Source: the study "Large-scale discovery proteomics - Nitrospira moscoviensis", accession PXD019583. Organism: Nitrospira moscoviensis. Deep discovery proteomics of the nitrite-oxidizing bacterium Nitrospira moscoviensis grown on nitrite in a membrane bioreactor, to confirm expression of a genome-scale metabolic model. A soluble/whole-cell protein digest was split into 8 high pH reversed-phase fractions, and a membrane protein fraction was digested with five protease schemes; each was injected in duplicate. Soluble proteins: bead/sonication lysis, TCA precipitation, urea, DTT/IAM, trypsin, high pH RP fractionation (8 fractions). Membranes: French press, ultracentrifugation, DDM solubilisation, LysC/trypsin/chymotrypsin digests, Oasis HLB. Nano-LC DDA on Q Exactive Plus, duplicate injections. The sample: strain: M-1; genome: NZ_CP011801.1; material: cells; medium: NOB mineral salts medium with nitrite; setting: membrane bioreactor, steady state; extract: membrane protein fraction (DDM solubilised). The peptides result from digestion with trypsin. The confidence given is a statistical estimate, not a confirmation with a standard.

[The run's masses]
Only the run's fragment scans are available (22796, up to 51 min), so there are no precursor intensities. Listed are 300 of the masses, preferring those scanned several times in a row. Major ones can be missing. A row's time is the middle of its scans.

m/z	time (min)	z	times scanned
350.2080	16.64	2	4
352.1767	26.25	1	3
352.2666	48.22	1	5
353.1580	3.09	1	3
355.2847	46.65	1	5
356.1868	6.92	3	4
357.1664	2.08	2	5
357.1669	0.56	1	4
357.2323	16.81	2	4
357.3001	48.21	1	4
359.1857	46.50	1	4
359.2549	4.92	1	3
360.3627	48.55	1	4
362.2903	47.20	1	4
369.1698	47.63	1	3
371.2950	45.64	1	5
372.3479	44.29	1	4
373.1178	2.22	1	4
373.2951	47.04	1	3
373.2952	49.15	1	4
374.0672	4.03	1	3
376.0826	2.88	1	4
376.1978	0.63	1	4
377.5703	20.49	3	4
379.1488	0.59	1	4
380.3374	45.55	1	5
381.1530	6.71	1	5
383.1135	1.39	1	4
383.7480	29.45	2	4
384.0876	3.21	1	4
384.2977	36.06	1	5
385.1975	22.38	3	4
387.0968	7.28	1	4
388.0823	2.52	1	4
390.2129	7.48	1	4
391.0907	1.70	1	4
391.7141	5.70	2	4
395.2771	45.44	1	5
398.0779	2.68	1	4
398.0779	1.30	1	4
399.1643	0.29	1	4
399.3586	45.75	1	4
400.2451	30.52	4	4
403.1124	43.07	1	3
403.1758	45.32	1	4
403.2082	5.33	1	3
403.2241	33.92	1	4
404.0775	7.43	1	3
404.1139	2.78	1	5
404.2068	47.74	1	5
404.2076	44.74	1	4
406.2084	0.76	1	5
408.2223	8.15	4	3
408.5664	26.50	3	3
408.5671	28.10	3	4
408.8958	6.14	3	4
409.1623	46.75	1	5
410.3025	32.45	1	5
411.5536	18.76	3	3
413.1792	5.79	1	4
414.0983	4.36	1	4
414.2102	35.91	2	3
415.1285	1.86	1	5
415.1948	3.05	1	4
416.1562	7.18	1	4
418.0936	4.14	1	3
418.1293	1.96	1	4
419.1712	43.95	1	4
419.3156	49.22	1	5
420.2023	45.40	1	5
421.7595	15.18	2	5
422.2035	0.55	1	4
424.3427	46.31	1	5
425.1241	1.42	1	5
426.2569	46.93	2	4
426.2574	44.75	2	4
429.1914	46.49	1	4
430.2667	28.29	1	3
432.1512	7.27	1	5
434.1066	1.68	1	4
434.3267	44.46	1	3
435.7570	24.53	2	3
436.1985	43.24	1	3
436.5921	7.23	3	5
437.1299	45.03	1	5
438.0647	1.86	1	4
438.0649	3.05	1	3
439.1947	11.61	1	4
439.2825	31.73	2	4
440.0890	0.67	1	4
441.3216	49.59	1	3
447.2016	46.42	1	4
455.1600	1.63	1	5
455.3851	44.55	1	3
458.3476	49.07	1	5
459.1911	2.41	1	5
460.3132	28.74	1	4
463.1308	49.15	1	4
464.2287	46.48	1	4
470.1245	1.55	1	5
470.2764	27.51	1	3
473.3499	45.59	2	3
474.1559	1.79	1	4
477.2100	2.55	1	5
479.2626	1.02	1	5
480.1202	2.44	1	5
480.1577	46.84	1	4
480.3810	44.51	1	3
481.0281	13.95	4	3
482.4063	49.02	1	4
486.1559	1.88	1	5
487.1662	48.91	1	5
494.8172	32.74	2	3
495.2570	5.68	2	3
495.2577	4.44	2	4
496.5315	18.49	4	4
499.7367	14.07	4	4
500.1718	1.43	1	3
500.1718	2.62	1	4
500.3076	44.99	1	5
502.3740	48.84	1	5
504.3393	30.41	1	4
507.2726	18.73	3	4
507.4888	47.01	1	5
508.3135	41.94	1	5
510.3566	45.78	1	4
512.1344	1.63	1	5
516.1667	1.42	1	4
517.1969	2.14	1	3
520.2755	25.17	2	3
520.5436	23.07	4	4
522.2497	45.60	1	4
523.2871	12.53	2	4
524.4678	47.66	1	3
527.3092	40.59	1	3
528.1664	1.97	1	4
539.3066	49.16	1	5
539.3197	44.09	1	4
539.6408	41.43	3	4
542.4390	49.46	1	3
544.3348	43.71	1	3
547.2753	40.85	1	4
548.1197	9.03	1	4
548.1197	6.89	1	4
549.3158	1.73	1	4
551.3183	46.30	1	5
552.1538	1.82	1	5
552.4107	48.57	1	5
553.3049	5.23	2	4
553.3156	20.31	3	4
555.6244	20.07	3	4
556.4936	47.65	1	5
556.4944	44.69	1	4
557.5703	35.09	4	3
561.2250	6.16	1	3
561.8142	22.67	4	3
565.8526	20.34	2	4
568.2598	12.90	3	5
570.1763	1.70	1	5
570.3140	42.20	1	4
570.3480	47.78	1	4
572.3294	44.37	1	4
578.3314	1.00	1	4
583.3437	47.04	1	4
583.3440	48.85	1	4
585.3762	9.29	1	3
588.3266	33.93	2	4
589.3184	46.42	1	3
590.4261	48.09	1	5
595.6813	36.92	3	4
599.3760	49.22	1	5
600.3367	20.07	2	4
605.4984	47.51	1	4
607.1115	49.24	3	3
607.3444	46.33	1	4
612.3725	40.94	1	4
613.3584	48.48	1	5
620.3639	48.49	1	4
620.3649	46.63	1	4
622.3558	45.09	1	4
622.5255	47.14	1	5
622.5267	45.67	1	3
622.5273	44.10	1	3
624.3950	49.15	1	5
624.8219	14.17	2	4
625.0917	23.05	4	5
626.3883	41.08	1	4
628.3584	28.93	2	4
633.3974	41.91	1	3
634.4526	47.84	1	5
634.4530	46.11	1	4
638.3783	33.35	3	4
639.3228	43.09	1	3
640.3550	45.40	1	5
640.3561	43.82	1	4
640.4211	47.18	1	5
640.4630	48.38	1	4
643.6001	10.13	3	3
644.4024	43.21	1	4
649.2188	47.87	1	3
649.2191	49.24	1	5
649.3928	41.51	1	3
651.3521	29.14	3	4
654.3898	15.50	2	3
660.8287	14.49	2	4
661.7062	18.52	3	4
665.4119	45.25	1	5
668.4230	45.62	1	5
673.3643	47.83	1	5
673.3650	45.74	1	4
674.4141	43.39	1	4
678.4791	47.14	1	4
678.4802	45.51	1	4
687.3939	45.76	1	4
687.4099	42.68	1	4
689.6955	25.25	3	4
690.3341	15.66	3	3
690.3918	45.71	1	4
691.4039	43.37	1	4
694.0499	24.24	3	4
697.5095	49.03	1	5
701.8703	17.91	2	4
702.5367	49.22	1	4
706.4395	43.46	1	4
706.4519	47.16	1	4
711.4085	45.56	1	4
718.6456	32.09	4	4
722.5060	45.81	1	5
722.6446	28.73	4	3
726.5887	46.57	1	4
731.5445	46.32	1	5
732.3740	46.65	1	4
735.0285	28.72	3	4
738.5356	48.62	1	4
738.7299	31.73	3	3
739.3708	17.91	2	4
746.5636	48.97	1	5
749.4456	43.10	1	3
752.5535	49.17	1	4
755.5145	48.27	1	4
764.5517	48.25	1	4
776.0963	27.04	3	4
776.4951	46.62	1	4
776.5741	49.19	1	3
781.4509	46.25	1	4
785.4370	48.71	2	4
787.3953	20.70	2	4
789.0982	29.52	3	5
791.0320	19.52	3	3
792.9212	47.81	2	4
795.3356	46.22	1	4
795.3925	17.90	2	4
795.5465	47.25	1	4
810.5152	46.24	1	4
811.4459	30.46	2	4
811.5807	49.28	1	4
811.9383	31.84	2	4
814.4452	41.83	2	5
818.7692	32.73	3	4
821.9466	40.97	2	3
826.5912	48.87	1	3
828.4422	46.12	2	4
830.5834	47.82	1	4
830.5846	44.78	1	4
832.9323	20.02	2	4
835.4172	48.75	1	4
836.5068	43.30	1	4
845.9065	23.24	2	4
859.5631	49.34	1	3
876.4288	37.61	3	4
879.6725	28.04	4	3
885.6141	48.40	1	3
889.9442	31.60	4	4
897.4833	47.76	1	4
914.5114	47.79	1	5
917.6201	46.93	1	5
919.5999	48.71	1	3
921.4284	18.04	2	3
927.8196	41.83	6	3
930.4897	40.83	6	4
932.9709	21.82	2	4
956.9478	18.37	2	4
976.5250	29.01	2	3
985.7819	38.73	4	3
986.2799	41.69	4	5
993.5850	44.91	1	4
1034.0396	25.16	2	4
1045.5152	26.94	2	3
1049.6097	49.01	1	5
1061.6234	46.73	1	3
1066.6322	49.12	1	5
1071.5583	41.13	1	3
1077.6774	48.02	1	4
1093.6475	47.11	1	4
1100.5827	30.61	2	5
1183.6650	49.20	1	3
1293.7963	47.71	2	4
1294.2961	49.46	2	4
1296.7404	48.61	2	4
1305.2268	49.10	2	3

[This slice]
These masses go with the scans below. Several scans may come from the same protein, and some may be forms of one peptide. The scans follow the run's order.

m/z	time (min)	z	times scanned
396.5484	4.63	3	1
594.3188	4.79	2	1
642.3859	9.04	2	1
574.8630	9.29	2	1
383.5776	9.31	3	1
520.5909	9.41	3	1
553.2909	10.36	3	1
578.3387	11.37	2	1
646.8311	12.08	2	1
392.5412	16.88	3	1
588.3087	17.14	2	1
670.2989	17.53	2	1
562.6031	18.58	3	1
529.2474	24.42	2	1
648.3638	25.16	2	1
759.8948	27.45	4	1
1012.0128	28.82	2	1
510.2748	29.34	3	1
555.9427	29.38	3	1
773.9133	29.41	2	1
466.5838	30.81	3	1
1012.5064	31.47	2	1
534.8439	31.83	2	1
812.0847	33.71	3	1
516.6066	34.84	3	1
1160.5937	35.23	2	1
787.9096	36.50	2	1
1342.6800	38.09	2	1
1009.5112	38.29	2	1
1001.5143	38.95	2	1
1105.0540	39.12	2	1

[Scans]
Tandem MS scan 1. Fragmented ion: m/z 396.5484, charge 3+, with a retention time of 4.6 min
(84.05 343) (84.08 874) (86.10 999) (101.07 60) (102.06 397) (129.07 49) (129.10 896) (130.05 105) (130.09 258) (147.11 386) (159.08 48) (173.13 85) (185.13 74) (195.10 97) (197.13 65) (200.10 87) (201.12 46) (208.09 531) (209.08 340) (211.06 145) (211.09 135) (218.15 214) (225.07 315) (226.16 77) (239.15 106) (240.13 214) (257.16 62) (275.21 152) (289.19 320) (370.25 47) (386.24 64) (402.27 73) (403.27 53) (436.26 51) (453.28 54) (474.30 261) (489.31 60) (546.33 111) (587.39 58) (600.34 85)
Leading candidate: PKTGEEGSIAAK
Conf.: 99%
Other possibilities: none
Marked peaks: y1 147.11; y2 218.15; y3 289.19; y4 402.27; y5 489.31; y6 546.33; b2 226.16; y1-H2O 129.10; y1-NH3 130.09; y2-NH3 201.12; E-H2O immonium 84.05; K-NH3 immonium 84.08; L/I immonium 86.10; E immonium 102.06

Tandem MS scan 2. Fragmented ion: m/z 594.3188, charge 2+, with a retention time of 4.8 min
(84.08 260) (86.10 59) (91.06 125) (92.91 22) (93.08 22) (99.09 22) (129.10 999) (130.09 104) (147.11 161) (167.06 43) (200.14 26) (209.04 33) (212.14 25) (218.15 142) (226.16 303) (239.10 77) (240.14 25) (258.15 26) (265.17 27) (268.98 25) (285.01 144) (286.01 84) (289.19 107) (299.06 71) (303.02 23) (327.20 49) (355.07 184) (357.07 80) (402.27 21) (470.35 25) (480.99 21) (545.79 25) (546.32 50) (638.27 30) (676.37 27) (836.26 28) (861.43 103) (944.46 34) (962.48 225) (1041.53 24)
The same neutral mass as scan 1, in a different charge state and at about the same time. Shared peaks include scan 1's b2, y1, y2, y3, y4 and y6.
Leading candidate: PKTGEEGSIAAK
Conf.: 99%
Other possibilities: none
Marked peaks: y1 147.11; y2 218.15; y3 289.19; y4 402.27; y6 546.32; y9 861.43; y10 962.48; y11^2 545.79; b2 226.16; b3 327.20; b11 1041.53; y1-H2O 129.10; y1-NH3 130.09; y2-H2O 200.14; y10-H2O 944.46; internal-GSI-H2O 240.14; internal-GSI 258.15; K-NH3 immonium 84.08; L/I immonium 86.10

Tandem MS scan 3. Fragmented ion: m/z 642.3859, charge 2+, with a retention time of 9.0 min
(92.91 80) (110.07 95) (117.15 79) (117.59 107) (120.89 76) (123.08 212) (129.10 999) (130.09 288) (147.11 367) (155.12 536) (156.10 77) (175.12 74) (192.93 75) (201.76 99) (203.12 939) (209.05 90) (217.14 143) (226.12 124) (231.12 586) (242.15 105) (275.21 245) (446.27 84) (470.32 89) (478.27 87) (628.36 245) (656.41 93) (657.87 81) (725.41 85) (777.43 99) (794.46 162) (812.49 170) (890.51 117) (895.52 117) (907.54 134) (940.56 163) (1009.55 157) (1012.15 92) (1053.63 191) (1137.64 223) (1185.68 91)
Leading candidate: VMIQRPLGNKK
Conf.: 99%
Other possibilities: none
Marked peaks: y1 147.11; y2 275.21; y4 446.27; y6 656.41; y8 940.56; y9 1053.63; b2 231.12; b5 628.36; b6 725.41; b8 895.52; b9 1009.55; b10 1137.64; y1-H2O 129.10; y1-NH3 130.09; a2 203.12; internal-IQ 242.15

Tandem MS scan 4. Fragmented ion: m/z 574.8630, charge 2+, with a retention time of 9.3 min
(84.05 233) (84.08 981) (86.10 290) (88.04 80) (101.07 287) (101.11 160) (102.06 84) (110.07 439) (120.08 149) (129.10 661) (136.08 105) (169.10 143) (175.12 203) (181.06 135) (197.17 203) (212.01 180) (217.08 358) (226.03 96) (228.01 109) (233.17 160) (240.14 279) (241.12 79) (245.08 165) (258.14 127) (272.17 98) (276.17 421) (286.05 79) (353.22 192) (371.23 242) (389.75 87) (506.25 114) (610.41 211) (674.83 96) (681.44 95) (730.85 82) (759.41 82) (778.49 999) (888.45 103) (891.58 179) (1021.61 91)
Leading candidate: KELPAPIKPR
Conf.: 99%
Other possibilities: none
Marked peaks: y1 175.12; y2 272.17; y5 610.41; y6 681.44; y7 778.49; y7^2 389.75; y8 891.58; b2 258.14; b3 371.23; b2-H2O 240.14; b2-NH3 241.12; b3-H2O 353.22; a1 101.11; E-H2O immonium 84.05; K-NH3 immonium 84.08; L/I immonium 86.10; E immonium 102.06

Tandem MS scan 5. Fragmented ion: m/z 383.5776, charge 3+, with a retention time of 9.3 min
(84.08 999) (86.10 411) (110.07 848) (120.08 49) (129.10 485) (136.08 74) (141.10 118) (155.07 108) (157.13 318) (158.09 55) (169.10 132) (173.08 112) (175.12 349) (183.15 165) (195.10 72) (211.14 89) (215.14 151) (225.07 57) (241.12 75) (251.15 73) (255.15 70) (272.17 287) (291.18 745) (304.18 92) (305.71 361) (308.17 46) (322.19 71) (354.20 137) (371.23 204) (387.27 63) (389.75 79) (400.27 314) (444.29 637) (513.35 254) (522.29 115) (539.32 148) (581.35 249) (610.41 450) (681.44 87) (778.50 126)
The same neutral mass as scan 4, at another charge and at about the same time. Recurring here: scan 4's b3, y1, y2, y5, y6, y7 and y7^2.
Leading candidate: KELPAPIKPR
Conf.: 99%
Other possibilities: none
Marked peaks: y1 175.12; y2 272.17; y3 400.27; y4 513.35; y5 610.41; y5^2 305.71; y6 681.44; y7 778.50; y7^2 389.75; b3 371.23; b5 539.32; y1-NH3 158.09; y2-NH3 255.15; b2-NH3 241.12; b3-NH3 354.20; b5-NH3 522.29; K-NH3 immonium 84.08; L/I immonium 86.10

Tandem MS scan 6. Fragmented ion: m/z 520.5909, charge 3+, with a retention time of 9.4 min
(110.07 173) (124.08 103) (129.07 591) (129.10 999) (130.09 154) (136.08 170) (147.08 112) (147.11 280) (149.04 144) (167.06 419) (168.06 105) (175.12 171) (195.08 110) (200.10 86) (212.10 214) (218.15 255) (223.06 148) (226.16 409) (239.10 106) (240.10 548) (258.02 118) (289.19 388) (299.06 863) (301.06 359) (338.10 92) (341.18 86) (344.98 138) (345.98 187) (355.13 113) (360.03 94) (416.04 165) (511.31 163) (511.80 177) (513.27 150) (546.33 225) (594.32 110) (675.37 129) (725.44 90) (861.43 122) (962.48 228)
Relative to scan 1, this peptide measures about 372.13 Da heavier. Recurring here: scan 1's y1, y2, y3 and y6. Moved by the same mass: scan 1's y5 to 861.43 (y9 here).
Leading candidate: EQDPKTGEEGSIAAK
Conf.: 99%
Other possibilities: none
Marked peaks: y1 147.11; y2 218.15; y3 289.19; y6 546.33; y7 675.37; y9 861.43; y10 962.48; y12^2 594.32; y1-H2O 129.10; y1-NH3 130.09; b2-H2O 240.10; b3-H2O 355.13; internal-DPK 341.18; internal-PKTGE 513.27

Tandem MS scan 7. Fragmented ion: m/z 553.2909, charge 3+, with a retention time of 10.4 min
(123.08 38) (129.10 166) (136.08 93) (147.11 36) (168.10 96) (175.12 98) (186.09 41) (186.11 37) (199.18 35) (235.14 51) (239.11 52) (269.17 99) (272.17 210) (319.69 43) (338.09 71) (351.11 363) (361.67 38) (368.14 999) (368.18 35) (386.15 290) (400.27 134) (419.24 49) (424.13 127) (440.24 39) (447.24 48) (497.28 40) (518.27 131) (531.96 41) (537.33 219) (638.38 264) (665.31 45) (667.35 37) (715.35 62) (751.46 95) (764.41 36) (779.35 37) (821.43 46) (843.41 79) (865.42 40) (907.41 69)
Leading candidate: [+27.9949]-RYVAM[+15.9949]GGQITHKPR
Conf.: 80%
Other possibilities: none
Marked peaks: y1 175.12; y2 272.17; y3 400.27; y4 537.33; y4^2 269.17; y5 638.38; y5^2 319.69; y6 751.46; y9^2 497.28; b3 447.24; b4 518.27; b5 665.31; b6^2 361.67; b7 779.35; b8 907.41; b7-CH4SO 715.35; b8-CH4SO 843.41; a3 419.24; parent-CH4SO^3 531.96; Y immonium 136.08

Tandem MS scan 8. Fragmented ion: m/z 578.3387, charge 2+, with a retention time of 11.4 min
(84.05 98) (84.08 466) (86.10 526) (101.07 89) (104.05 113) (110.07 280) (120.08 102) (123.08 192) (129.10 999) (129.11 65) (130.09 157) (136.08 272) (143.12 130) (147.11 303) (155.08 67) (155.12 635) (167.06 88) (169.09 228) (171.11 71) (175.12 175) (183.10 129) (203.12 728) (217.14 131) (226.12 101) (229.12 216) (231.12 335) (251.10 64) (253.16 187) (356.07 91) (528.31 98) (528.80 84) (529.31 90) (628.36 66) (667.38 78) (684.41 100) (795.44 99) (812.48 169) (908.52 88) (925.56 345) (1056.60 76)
Relative to scan 3, this peptide measures about 128.09 Da lighter. The peaks in common include scan 3's b2, b5 and y1. Shifted by that mass: scan 3's y6 to 528.31 (y5 here), y8 to 812.48 (y7 here).
Leading candidate: VMIQRPLGNK
Conf.: 99%
Other possibilities: none
Marked peaks: y1 147.11; y5 528.31; y6 684.41; y7 812.48; y8 925.56; y9 1056.60; y9^2 528.80; b2 231.12; b5 628.36; y1-H2O 129.10; y1-NH3 130.09; y6-NH3 667.38; y7-NH3 795.44; y8-NH3 908.52; a2 203.12; internal-LG-CO 143.12; internal-LG 171.11; Q-NH3 immonium 84.05; K-NH3 immonium 84.08; L/I immonium 86.10; Q immonium 101.07; M immonium 104.05; R immonium 129.11; y9^2+i 529.31

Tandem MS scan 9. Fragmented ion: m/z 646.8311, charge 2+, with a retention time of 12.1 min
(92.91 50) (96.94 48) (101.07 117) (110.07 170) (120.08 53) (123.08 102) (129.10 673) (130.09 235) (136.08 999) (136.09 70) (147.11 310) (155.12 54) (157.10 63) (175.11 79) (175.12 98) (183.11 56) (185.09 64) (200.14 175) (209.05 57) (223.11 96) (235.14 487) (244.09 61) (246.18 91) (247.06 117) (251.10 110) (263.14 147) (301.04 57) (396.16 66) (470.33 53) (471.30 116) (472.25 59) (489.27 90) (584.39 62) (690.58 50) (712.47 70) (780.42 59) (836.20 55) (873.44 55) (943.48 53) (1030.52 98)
Leading candidate: VYSYYKNEVK
Conf.: 99%
Other possibilities: none
Marked peaks: y1 147.11; y2 246.18; y4 489.27; y6 780.42; y7 943.48; y7^2 472.25; y8 1030.52; b2 263.14; y1-H2O 129.10; y1-NH3 130.09; a2 235.14; internal-YS-CO 223.11; internal-NE 244.09; internal-YS 251.10; Y immonium 136.08

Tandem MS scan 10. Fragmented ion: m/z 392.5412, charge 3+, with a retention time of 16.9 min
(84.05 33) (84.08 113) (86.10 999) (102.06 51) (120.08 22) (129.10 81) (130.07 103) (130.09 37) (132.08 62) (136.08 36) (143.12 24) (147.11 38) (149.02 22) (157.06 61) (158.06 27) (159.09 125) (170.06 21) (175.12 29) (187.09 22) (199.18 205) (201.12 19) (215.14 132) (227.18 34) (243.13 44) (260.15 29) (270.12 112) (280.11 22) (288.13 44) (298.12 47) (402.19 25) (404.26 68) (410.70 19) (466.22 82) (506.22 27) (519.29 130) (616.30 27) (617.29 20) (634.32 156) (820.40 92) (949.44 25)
Leading candidate: LLEWDDRTK
Conf.: 99%
Other possibilities: none
Marked peaks: y1 147.11; y3 404.26; y4 519.29; y4^2 260.15; y5 634.32; y6 820.40; y6^2 410.70; y7 949.44; b2 227.18; y1-H2O 129.10; y1-NH3 130.09; y5-H2O 616.30; y5-NH3 617.29; y6-NH3^2 402.19; y7-H2O^2 466.22; a2 199.18; internal-LE-CO 215.14; internal-LE 243.13; E-H2O immonium 84.05; K-NH3 immonium 84.08; L/I immonium 86.10; E immonium 102.06; W immonium 159.09

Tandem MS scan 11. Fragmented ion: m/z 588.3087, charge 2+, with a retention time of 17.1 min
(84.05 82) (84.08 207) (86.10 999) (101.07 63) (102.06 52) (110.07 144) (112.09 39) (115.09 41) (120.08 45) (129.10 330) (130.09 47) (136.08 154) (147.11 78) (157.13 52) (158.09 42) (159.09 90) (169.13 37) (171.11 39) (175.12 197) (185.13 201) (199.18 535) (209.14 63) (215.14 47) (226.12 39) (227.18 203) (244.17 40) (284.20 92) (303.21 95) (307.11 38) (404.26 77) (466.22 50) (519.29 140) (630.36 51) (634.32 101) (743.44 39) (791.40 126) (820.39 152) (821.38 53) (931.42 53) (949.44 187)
The same neutral mass as scan 10, in a different charge state and at about the same time. Recurring here: scan 10's b2, y1, y3, y4, y5, y6 and y7.
Leading candidate: LLEWDDRTK
Conf.: 99%
Other possibilities: none
Marked peaks: y1 147.11; y3 404.26; y4 519.29; y5 634.32; y6 820.39; y7 949.44; b2 227.18; y1-H2O 129.10; y1-NH3 130.09; y7-H2O 931.42; y7-H2O^2 466.22; a2 199.18; E-H2O immonium 84.05; K-NH3 immonium 84.08; L/I immonium 86.10; E immonium 102.06; R-NH3 immonium 112.09; W immonium 159.09

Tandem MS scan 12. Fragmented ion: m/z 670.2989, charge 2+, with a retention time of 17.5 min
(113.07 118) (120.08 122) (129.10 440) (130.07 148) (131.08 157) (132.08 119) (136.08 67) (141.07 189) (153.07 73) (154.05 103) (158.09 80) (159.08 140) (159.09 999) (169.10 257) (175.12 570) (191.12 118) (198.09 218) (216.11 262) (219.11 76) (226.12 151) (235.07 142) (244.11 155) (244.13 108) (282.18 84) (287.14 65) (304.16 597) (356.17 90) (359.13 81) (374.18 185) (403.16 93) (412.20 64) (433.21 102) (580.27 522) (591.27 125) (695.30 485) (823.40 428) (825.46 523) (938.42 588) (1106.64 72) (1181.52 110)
Leading candidate: GTGWDKDFEER
Conf.: 99%
Other possibilities: none
Marked peaks: y1 175.12; y2 304.16; y3 433.21; y4 580.27; y5 695.30; y6 823.40; y6^2 412.20; y7 938.42; y9 1181.52; y9^2 591.27; b2 159.08; y1-NH3 158.09; y2-NH3 287.14; b2-H2O 141.07; b3-H2O 198.09; a2 131.08; internal-GW-CO 216.11; internal-GW 244.11; internal-DK 244.13; internal-GWD 359.13; F immonium 120.08; W immonium 159.09

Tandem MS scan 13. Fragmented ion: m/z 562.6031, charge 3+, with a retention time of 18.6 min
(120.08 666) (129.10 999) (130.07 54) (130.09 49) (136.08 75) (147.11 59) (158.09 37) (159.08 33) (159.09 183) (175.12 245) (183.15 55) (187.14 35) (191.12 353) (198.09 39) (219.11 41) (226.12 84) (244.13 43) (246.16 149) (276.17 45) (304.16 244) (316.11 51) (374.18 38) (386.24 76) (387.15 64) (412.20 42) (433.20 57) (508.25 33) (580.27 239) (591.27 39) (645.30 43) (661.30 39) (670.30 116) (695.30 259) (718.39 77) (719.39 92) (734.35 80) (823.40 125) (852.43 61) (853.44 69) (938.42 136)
Against scan 12, the neutral mass is about 346.20 Da heavier. Recurring here: scan 12's y2, y3, y4, y5, y6, y6^2, y7 and y9^2.
Leading candidate: AFKGTGWDKDFEER
Conf.: 99%
Other possibilities: none
Marked peaks: y1 175.12; y2 304.16; y3 433.20; y4 580.27; y5 695.30; y6 823.40; y6^2 412.20; y7 938.42; y9^2 591.27; y11^2 670.30; y12^2 734.35; b2 219.11; y1-NH3 158.09; y11-H2O^2 661.30; a2 191.12; internal-GT 159.08; internal-DK 244.13; internal-FK 276.17; F immonium 120.08; W immonium 159.09

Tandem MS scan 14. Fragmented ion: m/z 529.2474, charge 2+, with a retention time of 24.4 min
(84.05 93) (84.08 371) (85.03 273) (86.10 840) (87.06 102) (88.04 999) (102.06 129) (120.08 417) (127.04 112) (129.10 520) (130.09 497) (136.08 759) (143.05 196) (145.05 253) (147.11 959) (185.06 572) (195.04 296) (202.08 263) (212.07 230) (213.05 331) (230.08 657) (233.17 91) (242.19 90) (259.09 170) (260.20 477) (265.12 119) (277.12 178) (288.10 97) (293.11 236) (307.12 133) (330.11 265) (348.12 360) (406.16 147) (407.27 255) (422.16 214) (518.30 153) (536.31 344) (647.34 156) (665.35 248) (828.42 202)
Leading candidate: DNYEEFLK
Conf.: 99%
Other possibilities: none
Marked peaks: y1 147.11; y2 260.20; y3 407.27; y4 536.31; y5 665.35; y6 828.42; b2 230.08; y1-H2O 129.10; y1-NH3 130.09; y2-H2O 242.19; y4-H2O 518.30; y5-H2O 647.34; b2-H2O 212.07; b2-NH3 213.05; a1 88.04; a2 202.08; internal-EE 259.09; internal-YE-CO 265.12; internal-EF 277.12; internal-YE 293.11; internal-EEF 406.16; internal-YEE 422.16; E-H2O immonium 84.05; K-NH3 immonium 84.08; L/I immonium 86.10; N immonium 87.06; E immonium 102.06; F immonium 120.08; Y immonium 136.08

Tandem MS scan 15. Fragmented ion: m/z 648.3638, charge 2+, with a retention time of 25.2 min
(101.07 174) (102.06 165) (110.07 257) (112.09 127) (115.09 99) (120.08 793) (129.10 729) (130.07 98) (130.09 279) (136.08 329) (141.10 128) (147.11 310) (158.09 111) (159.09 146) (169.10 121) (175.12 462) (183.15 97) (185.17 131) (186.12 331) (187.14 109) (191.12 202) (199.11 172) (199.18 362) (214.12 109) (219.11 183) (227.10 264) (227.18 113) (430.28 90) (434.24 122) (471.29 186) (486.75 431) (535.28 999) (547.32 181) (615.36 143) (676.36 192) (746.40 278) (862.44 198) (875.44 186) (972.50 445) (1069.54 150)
Leading candidate: LLPPEMNAALAR
Conf.: 99%
Other possibilities: none
Marked peaks: y1 175.12; y4 430.28; y6 615.36; y7 746.40; y8 875.44; y9 972.50; y9^2 486.75; y10 1069.54; y10^2 535.28; b2 227.18; y1-NH3 158.09; a2 199.18; E immonium 102.06; R-NH3 immonium 112.09
Probable second peptide in the scan: FATNWELSTAR (2+), giving b2 219.11; y4 434.24; y5 547.32; y6 676.36; y7 862.44

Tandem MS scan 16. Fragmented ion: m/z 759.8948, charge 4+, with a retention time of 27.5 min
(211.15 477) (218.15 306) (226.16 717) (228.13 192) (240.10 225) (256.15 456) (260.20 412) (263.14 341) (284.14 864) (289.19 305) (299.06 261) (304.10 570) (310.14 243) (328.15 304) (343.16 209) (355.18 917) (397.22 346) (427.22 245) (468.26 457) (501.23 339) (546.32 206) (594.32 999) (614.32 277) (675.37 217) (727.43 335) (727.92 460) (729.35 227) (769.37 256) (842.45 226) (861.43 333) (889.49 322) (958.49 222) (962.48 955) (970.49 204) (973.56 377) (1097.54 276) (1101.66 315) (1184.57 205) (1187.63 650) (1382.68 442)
Relative to scan 6, the neutral mass is about 1476.80 Da heavier. The peaks in common include scan 6's y2, y3, y6, y7, y9, y10 and y12^2.
Leading candidate: LPWAPTEVNIDIKEQDPKTGEEGSIAAK
Conf.: 90%
Other possibilities: none
Marked peaks: y2 218.15; y3 289.19; y6 546.32; y7 675.37; y9 861.43; y10 962.48; y12 1187.63; y12^2 594.32; y18^2 958.49; b2 211.15; b3 397.22; b4 468.26; internal-PTE-H2O 310.14; internal-PTE 328.15; internal-EVN 343.16; internal-PWA 355.18; internal-PTEV 427.22; internal-KEQD 501.23

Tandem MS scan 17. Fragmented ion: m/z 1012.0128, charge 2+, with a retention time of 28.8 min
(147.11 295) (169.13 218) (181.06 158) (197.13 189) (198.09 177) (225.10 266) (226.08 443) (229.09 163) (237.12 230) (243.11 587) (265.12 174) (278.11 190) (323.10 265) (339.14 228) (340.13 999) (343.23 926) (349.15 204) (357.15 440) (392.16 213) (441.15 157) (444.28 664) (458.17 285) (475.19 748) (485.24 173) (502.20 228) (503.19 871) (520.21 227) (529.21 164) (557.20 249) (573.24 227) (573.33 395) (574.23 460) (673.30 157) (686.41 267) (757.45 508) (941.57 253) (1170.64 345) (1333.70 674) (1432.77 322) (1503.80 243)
Leading candidate: QNNYAVYNDAIAIETPVK
Conf.: 99%
Other possibilities: none
Marked peaks: y1 147.11; y3 343.23; y4 444.28; y5 573.33; y6 686.41; y7 757.45; y9 941.57; y11 1170.64; y12 1333.70; y13 1432.77; y14 1503.80; b2 243.11; b3 357.15; b4 520.21; b2-H2O 225.10; b2-NH3 226.08; b3-H2O 339.14; b3-NH3 340.13; b4-H2O 502.20; b4-NH3 503.19; b5-H2O 573.24; b5-NH3 574.23; b6-NH3 673.30; internal-PV-CO 169.13; internal-PV 197.13; internal-NN 229.09; internal-NY 278.11; internal-NYA 349.15; internal-NNY 392.16

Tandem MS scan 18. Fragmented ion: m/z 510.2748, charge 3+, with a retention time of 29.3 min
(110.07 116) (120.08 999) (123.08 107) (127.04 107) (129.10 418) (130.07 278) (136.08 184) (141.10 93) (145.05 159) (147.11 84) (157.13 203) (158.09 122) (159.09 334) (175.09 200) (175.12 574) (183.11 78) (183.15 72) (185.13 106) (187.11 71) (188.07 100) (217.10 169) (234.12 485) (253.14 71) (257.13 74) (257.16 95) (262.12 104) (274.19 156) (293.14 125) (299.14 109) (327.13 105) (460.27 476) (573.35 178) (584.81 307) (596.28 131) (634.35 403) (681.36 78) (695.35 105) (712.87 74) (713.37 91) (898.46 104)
Leading candidate: NFVNRID[-18.0106]DIWVR
Conf.: 45%
Other possibilities: NFVNRIDD[-18.0106]IWVR (45%)
Too few site-determining ions to place the modification firmly.
Marked peaks (best match): y1 175.12; y2 274.19; y3 460.27; y4 573.35; y9^2 584.81; y10^2 634.35; b2 262.12; y1-NH3 158.09; y2-NH3 257.16; a2 234.12; F immonium 120.08; W immonium 159.09

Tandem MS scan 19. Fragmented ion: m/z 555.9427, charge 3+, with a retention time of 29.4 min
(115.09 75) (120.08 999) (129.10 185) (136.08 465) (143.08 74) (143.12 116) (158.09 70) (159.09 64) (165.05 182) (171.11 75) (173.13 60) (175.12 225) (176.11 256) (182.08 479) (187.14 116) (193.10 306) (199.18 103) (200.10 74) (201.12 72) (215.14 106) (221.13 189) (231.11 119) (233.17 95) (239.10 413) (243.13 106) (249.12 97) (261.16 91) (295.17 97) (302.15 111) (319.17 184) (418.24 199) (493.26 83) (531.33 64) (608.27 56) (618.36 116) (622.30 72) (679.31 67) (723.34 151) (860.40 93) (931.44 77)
Leading candidate: FTLLEMAHTEGFNR
Conf.: 99%
Other possibilities: none
Marked peaks: y1 175.12; y4 493.26; y5 622.30; y6 723.34; y7 860.40; y8 931.44; b2 249.12; y1-NH3 158.09; b2-H2O 231.11; a2 221.13; F immonium 120.08

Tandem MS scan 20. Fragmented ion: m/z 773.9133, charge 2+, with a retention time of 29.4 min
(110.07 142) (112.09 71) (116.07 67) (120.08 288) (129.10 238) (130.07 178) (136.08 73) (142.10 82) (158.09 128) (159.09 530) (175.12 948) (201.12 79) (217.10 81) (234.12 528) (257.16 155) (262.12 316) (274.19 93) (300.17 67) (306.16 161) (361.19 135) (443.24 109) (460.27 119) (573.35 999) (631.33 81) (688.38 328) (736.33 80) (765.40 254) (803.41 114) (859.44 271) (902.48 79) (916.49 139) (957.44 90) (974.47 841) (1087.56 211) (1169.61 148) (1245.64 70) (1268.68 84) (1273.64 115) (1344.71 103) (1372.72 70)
Leading candidate: NFVNRIDDIWVR
Conf.: 99%
Other possibilities: none
Marked peaks: y1 175.12; y2 274.19; y3 460.27; y4 573.35; y5 688.38; y6 803.41; y7 916.49; b2 262.12; b3 361.19; b5 631.33; b7 859.44; b8 974.47; b9 1087.56; b10 1273.64; b11 1372.72; y1-NH3 158.09; y2-NH3 257.16; y3-NH3 443.24; y9-NH3 1169.61; y10-NH3 1268.68; b8-NH3 957.44; a2 234.12; a10 1245.64; a11 1344.71; parent-NH3^2 765.40; internal-IW 300.17; R-NH3 immonium 112.09; F immonium 120.08; W immonium 159.09

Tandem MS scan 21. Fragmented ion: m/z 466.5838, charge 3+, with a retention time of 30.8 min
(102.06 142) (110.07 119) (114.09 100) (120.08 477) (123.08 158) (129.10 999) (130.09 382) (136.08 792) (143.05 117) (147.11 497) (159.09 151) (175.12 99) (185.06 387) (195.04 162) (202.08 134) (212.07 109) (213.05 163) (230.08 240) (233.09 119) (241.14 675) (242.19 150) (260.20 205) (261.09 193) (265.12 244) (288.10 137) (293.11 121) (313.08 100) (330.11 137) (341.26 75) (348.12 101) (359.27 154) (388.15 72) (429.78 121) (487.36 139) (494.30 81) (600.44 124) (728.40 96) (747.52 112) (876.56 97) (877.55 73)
Relative to scan 14, this peptide measures about 340.25 Da heavier. The peaks in common include that scan's b2, y1 and y2. Moved by the same mass: that scan's y3 to 747.52 (y6 here), y4 to 876.56 (y7 here).
Leading candidate: DNYEEFLKVLK
Conf.: 99%
Other possibilities: none
Marked peaks: y1 147.11; y2 260.20; y3 359.27; y4 487.36; y5 600.44; y6 747.52; y7 876.56; b2 230.08; y1-H2O 129.10; y1-NH3 130.09; y2-H2O 242.19; y3-H2O 341.26; y7-H2O^2 429.78; y8-H2O^2 494.30; b2-H2O 212.07; b2-NH3 213.05; a2 202.08; internal-YE-CO 265.12; internal-YE 293.11; E immonium 102.06; F immonium 120.08; Y immonium 136.08

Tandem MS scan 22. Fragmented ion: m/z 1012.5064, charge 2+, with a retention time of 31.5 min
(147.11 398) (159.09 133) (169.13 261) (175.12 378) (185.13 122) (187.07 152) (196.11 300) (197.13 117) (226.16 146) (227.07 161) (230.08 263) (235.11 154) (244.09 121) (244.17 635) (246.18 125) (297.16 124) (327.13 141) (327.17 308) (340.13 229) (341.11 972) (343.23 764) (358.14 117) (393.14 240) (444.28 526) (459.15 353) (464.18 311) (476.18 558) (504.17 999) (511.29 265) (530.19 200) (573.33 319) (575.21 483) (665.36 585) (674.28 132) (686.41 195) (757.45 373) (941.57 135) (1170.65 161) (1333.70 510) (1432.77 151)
Relative to scan 17, the neutral mass is about 0.99 Da heavier. The peaks in common include that scan's y4, y5, y6, y7, y9, y11, y12 and y13. Moved by the same mass: that scan's b2 to 244.09, b3 to 358.14.
Leading candidate: QN[+0.9840]NYAVYNDAIAIETPVK
Conf.: 98%
Other possibilities: none
Marked peaks: y1 147.11; y2 246.18; y3 343.23; y4 444.28; y5 573.33; y6 686.41; y7 757.45; y9 941.57; y11 1170.65; y12 1333.70; y13 1432.77; b2 244.09; b3 358.14; b2-NH3 227.07; b3-H2O 340.13; b3-NH3 341.11; b4-NH3 504.17; b5-NH3 575.21; b6-NH3 674.28; internal-PV-CO 169.13; internal-AI 185.13; internal-DA 187.07; internal-PV 197.13; internal-N[+0.9840]N 230.08; internal-YA 235.11; internal-N[+0.9840]NY 393.14; internal-N[+0.9840]NYA 464.18

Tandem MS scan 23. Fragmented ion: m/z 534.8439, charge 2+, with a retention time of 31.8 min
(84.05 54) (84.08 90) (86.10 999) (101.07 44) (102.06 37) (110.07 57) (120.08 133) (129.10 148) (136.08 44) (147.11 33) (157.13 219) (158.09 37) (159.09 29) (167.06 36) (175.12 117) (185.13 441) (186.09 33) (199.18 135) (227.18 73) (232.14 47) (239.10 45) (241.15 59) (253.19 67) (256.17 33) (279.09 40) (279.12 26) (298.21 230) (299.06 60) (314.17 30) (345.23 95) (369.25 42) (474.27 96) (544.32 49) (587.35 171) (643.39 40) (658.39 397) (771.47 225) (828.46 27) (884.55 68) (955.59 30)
Leading candidate: LALLAIELGR
Conf.: 99%
Other possibilities: none
Marked peaks: y1 175.12; y2 232.14; y3 345.23; y4 474.27; y5 587.35; y6 658.39; y7 771.47; y8 884.55; b2 185.13; b3 298.21; y1-NH3 158.09; a2 157.13; internal-LL-CO 199.18; internal-LL 227.18; internal-AIE 314.17; internal-ALLA 369.25; E-H2O immonium 84.05; L/I immonium 86.10; E immonium 102.06

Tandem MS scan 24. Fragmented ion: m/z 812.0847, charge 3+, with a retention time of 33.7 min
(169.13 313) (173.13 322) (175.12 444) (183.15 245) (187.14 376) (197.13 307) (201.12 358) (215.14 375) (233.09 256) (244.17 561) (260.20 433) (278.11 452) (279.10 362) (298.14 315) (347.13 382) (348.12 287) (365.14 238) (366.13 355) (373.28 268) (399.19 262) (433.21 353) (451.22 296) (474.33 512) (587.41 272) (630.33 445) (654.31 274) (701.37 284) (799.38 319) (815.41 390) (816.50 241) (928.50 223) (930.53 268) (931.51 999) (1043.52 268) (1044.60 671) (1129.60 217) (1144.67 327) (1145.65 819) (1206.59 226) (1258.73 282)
Leading candidate: GRDIGWNLTTLYDLNAAQQQR isolated at M+1
Conf.: 90%
Other possibilities: none
Marked peaks: y1 175.12; y5 630.33; y6 701.37; y7 815.41; y8 928.50; y9 1043.52; y10 1206.59; b7 799.38

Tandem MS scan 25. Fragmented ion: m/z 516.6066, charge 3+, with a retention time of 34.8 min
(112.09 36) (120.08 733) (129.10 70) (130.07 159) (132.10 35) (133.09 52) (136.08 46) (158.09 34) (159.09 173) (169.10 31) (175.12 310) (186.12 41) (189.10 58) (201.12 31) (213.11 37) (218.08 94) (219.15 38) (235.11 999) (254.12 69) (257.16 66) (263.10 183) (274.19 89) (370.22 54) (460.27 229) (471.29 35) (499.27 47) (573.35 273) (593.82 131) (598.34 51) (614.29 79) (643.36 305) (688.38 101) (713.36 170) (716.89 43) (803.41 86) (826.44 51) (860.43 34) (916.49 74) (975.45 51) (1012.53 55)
Relative to scan 20, the neutral mass is about 0.99 Da heavier. Recurring here: scan 20's y1, y2, y3, y4, y5, y6 and y7. Moved by the same mass: that scan's b2 to 263.10, b7 to 860.43, b8 to 975.45.
Leading candidate: N[+0.9840]FVNRIDDIWVR
Conf.: 99%
Other possibilities: none
Marked peaks: y1 175.12; y2 274.19; y3 460.27; y4 573.35; y5 688.38; y6 803.41; y7 916.49; y9^2 593.82; y10^2 643.36; y11^2 716.89; b2 263.10; b7 860.43; b8 975.45; y1-NH3 158.09; y2-NH3 257.16; a2 235.11; internal-VNR 370.22; R-NH3 immonium 112.09; F immonium 120.08; W immonium 159.09

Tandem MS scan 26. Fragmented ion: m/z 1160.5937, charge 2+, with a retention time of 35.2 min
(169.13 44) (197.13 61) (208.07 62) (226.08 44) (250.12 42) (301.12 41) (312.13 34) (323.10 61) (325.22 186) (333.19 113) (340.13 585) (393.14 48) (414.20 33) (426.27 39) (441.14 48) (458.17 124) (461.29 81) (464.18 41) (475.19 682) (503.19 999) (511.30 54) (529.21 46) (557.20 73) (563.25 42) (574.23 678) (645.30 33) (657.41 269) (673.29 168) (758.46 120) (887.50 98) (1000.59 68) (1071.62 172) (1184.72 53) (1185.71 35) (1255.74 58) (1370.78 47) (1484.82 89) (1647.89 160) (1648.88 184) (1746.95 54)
Leading candidate: [-17.0265]-QNNYAVYNDAIAIETPVKWK
Conf.: 90%
Other possibilities: none
Marked peaks: y2 333.19; y3 461.29; y5 657.41; y6 758.46; y7 887.50; y8 1000.59; y9 1071.62; y11 1255.74; y12 1370.78; y13 1484.82; y14 1647.89; y15 1746.95; b2 226.08; b3 340.13; b4 503.19; b5 574.23; b6 673.29; b2-H2O 208.07; b3-NH3 323.10; b5-NH3 557.20; a3 312.13; a4 475.19; a6 645.30; internal-PV-CO 169.13; internal-PV 197.13; internal-NDA 301.12; internal-PVK 325.22; internal-YND 393.14; internal-NDAI 414.20; internal-TPVK 426.27; internal-YNDA 464.18; internal-PVKW 511.30

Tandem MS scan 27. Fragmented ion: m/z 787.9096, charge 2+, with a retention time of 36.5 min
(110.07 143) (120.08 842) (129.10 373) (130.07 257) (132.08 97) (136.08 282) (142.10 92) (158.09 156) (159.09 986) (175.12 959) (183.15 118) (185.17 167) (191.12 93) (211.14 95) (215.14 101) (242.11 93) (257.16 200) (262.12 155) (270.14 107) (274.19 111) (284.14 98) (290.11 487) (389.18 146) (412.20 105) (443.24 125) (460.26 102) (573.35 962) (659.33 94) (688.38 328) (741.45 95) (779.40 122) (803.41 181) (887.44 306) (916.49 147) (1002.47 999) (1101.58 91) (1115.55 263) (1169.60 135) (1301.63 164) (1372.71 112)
Compared with scan 20, this peptide measures about 27.99 Da heavier. Recurring here: scan 20's y1, y2, y3, y4, y5, y6 and y7. Moved by the same mass: that scan's b2 to 290.11, b3 to 389.18, b5 to 659.33, b7 to 887.44, b8 to 1002.47.
Leading candidate: [+27.9949]-NFVNRIDDIWVR
Conf.: 90%
Other possibilities: none
Marked peaks: y1 175.12; y2 274.19; y3 460.26; y4 573.35; y5 688.38; y6 803.41; y7 916.49; b2 290.11; b3 389.18; b5 659.33; b7 887.44; b8 1002.47; b9 1115.55; b10 1301.63; y1-NH3 158.09; y2-NH3 257.16; y3-NH3 443.24; y9-NH3 1169.60; a2 262.12; parent-NH3^2 779.40; F immonium 120.08; W immonium 159.09

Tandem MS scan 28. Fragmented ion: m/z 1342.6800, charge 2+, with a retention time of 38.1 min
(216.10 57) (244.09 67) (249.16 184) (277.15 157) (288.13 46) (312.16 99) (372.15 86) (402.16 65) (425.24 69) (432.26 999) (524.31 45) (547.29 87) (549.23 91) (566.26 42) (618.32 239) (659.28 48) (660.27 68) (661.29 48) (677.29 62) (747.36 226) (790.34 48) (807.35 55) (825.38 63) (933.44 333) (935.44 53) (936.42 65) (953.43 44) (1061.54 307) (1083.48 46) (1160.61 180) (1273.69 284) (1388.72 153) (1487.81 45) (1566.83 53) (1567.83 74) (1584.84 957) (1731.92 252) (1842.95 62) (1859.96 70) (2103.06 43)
Leading candidate: YLFGTNEQFPVDIVKWEADGSIR
Conf.: 99%
Other possibilities: none
Marked peaks: y4 432.26; y5 547.29; y6 618.32; y7 747.36; y8 933.44; y9 1061.54; y10 1160.61; y11 1273.69; y12 1388.72; y14 1584.84; y15 1731.92; y16 1859.96; y18 2103.06; b2 277.15; b7 825.38; b8 953.43; y14-H2O 1566.83; y14-NH3 1567.83; y16-NH3 1842.95; b8-NH3 936.42; b9-NH3 1083.48; a2 249.16; internal-TN 216.10; internal-NE 244.09; internal-PVD 312.16; internal-NEQ 372.15; internal-GTNE 402.16; internal-PVDI 425.24; internal-PVDIV 524.31

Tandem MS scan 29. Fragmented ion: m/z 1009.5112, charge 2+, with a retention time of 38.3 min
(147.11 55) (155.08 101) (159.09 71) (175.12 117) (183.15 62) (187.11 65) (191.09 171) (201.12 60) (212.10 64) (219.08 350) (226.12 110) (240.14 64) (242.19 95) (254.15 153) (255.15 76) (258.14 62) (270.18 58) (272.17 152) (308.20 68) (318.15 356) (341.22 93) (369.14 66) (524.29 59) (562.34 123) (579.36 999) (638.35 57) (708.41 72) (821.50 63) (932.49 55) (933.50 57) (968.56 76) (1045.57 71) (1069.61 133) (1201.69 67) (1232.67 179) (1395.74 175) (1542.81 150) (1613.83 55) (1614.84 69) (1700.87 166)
Leading candidate: M[+15.9949]AVSAFYYTFLEPPIPR
Conf.: 99%
Other possibilities: none
Marked peaks: y1 175.12; y2 272.17; y5 579.36; y6 708.41; y7 821.50; y8 968.56; y9 1069.61; y10 1232.67; y11 1395.74; y12 1542.81; y14 1700.87; b2 219.08; b3 318.15; y2-NH3 255.15; y5-NH3 562.34; b2-CH4SO 155.08; b3-CH4SO 254.15; a2 191.09; internal-VS 187.11; internal-AVS-H2O 240.14; internal-AVS 258.14; internal-PPI 308.20

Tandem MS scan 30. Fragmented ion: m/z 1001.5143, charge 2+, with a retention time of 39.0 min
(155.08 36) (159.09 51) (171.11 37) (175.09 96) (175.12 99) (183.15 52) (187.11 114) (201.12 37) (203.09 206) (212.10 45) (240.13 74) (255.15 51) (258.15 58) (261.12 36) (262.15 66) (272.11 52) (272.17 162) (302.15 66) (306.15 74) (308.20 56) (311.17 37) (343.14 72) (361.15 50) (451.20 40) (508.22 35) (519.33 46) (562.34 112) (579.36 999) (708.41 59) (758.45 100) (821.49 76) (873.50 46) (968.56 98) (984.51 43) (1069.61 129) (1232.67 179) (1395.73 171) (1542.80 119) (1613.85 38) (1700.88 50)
Relative to scan 29, this peptide measures about 15.99 Da lighter. Shared peaks include that scan's y6, y7, y8, y9, y10, y11, y12 and y14. Shifted by that mass: that scan's b2 to 203.09, b3 to 302.15.
Leading candidate: MAVSAFYYTFLEPPIPR
Conf.: 99%
Other possibilities: none
Marked peaks: y1 175.12; y2 272.17; y5 579.36; y6 708.41; y7 821.49; y8 968.56; y9 1069.61; y10 1232.67; y11 1395.73; y12 1542.80; y13 1613.85; y14 1700.88; b2 203.09; b3 302.15; y2-NH3 255.15; y5-NH3 562.34; a2 175.09; internal-AV 171.11; internal-VS 187.11; internal-AVS-H2O 240.13; internal-AVS 258.15; internal-SAF 306.15; internal-PPI 308.20

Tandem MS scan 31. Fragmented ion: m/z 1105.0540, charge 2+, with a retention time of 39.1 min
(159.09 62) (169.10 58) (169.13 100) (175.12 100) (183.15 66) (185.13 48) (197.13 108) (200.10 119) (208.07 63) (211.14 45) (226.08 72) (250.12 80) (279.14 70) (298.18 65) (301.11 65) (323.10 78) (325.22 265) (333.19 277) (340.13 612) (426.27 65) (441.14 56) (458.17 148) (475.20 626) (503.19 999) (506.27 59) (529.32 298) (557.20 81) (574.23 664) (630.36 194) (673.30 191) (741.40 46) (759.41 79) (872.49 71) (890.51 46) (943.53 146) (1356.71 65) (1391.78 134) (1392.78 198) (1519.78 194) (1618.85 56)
Compared with scan 17, the neutral mass is about 186.08 Da heavier. Moved by the same mass: that scan's y1 to 333.19 (y2 here), y3 to 529.32 (y4 here), y4 to 630.36 (y5 here), y5 to 759.41 (y6 here), y6 to 872.49 (y7 here).
Leading candidate: QNNYAVYNDAIAIETPVKW
Conf.: 99%
Other possibilities: none
Marked peaks: y2 333.19; y4 529.32; y5 630.36; y6 759.41; y7 872.49; y8 943.53; y12 1356.71; y13 1519.78; y14 1618.85; y6-H2O 741.40; b2-NH3 226.08; b3-NH3 340.13; b4-NH3 503.19; b5-NH3 574.23; b6-NH3 673.30; internal-PV-CO 169.13; internal-AI 185.13; internal-PV 197.13; internal-TPV 298.18; internal-NDA 301.11; internal-PVK 325.22; internal-TPVK 426.27; W immonium 159.09

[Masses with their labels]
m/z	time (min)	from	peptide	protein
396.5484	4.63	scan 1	PKTGEEGSIAAK	Putative Nitrite oxidoreductase, cytochrome c containing membrane subunit (A0A0K2GHE3)
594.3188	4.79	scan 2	PKTGEEGSIAAK	Putative Nitrite oxidoreductase, cytochrome c containing membrane subunit (A0A0K2GHE3)
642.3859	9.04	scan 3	VMIQRPLGNKK	Putative Nitrite oxidoreductase, cytochrome c containing membrane subunit (A0A0K2GHE3)
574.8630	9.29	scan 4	KELPAPIKPR	Putative Nitrite oxidoreductase, cytochrome c containing membrane subunit (A0A0K2GHE3)
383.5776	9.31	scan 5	KELPAPIKPR	Putative Nitrite oxidoreductase, cytochrome c containing membrane subunit (A0A0K2GHE3)
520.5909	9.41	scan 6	EQDPKTGEEGSIAAK	Putative Nitrite oxidoreductase, cytochrome c containing membrane subunit (A0A0K2GHE3)
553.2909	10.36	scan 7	[+27.9949]-RYVAM[+15.9949]GGQITHKPR (uncertain)	Putative Nitrite oxidoreductase, cytochrome c containing membrane subunit (A0A0K2GHE3), if the peptide is right
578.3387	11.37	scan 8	VMIQRPLGNK	Putative Nitrite oxidoreductase, cytochrome c containing membrane subunit (A0A0K2GHE3)
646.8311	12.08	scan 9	VYSYYKNEVK	Uncharacterized protein (A0A0K2GBI1)
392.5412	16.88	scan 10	LLEWDDRTK	Putative Nitrite oxidoreductase, cytochrome c containing membrane subunit (A0A0K2GHE3)
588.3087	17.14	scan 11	LLEWDDRTK	Putative Nitrite oxidoreductase, cytochrome c containing membrane subunit (A0A0K2GHE3)
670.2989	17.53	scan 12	GTGWDKDFEER	Putative Nitrite oxidoreductase, cytochrome c containing membrane subunit (A0A0K2GHE3)
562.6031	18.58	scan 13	AFKGTGWDKDFEER	Putative Nitrite oxidoreductase, cytochrome c containing membrane subunit (A0A0K2GHE3)
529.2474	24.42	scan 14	DNYEEFLK	Putative Nitrite oxidoreductase, cytochrome c containing membrane subunit (A0A0K2GHE3)
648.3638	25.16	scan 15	LLPPEMNAALAR	Putative Proteasome, alpha subunit (A0A0K2G8P9)
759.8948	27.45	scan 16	LPWAPTEVNIDIKEQDPKTGEEGSIAAK	Putative Nitrite oxidoreductase, cytochrome c containing membrane subunit (A0A0K2GHE3)
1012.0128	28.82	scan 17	QNNYAVYNDAIAIETPVK	Putative Nitrite oxidoreductase, cytochrome c containing membrane subunit (A0A0K2GHE3)
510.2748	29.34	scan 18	NFVNRID[-18.0106]DIWVR (site uncertain)	Putative Nitrite oxidoreductase, cytochrome c containing membrane subunit (A0A0K2GHE3)
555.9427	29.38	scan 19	FTLLEMAHTEGFNR	Putative Proteasome, alpha subunit (A0A0K2G8P9)
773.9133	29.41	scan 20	NFVNRIDDIWVR	Putative Nitrite oxidoreductase, cytochrome c containing membrane subunit (A0A0K2GHE3)
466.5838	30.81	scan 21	DNYEEFLKVLK	Putative Nitrite oxidoreductase, cytochrome c containing membrane subunit (A0A0K2GHE3)
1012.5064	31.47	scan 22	QN[+0.9840]NYAVYNDAIAIETPVK	Putative Nitrite oxidoreductase, cytochrome c containing membrane subunit (A0A0K2GHE3)
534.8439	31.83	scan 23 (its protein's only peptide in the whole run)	LALLAIELGR	Oxygen sensor histidine kinase NreB (A0A0K2GHM4) (rests on one peptide)
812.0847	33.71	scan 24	GRDIGWNLTTLYDLNAAQQQR isolated at M+1	Uncharacterized protein (A0A0K2GBI1)
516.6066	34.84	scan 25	N[+0.9840]FVNRIDDIWVR	Putative Nitrite oxidoreductase, cytochrome c containing membrane subunit (A0A0K2GHE3)
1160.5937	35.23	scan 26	[-17.0265]-QNNYAVYNDAIAIETPVKWK	Putative Nitrite oxidoreductase, cytochrome c containing membrane subunit (A0A0K2GHE3)
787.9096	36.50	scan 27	[+27.9949]-NFVNRIDDIWVR	Putative Nitrite oxidoreductase, cytochrome c containing membrane subunit (A0A0K2GHE3)
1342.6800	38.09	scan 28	YLFGTNEQFPVDIVKWEADGSIR	Putative Nitrite oxidoreductase, cytochrome c containing membrane subunit (A0A0K2GHE3)
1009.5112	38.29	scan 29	M[+15.9949]AVSAFYYTFLEPPIPR	Putative Nitrite oxidoreductase, cytochrome c containing membrane subunit (A0A0K2GHE3)
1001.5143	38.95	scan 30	MAVSAFYYTFLEPPIPR	Putative Nitrite oxidoreductase, cytochrome c containing membrane subunit (A0A0K2GHE3)
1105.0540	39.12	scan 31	QNNYAVYNDAIAIETPVKW	Putative Nitrite oxidoreductase, cytochrome c containing membrane subunit (A0A0K2GHE3)

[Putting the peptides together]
- Scans 1, 2, 3, 4, 5, 6, 8, 10, 11, 12, 13, 14, 16, 17, 18, 20, 21, 22, 25, 26, 27, 28, 29, 30 and 31: 17 peptides of Putative Nitrite oxidoreductase, cytochrome c containing membrane subunit (NITMOv2_3640, A0A0K2GHE3). These scans cover residues 347-358, 369-377, 384-488, 498-508 and 542-558 of its 591 residues. Scan 7 may belong here too.
- Scans 9 and 24: 2 peptides of Uncharacterized protein (NITMOv2_1890, A0A0K2GBI1). These scans cover residues 162-171 and 173-193 of its 203 residues.
- Scans 15 and 19: 2 peptides of Putative Proteasome, alpha subunit (NITMOv2_0804, A0A0K2G8P9). These scans cover residues 73-86 and 261-272 of its 272 residues.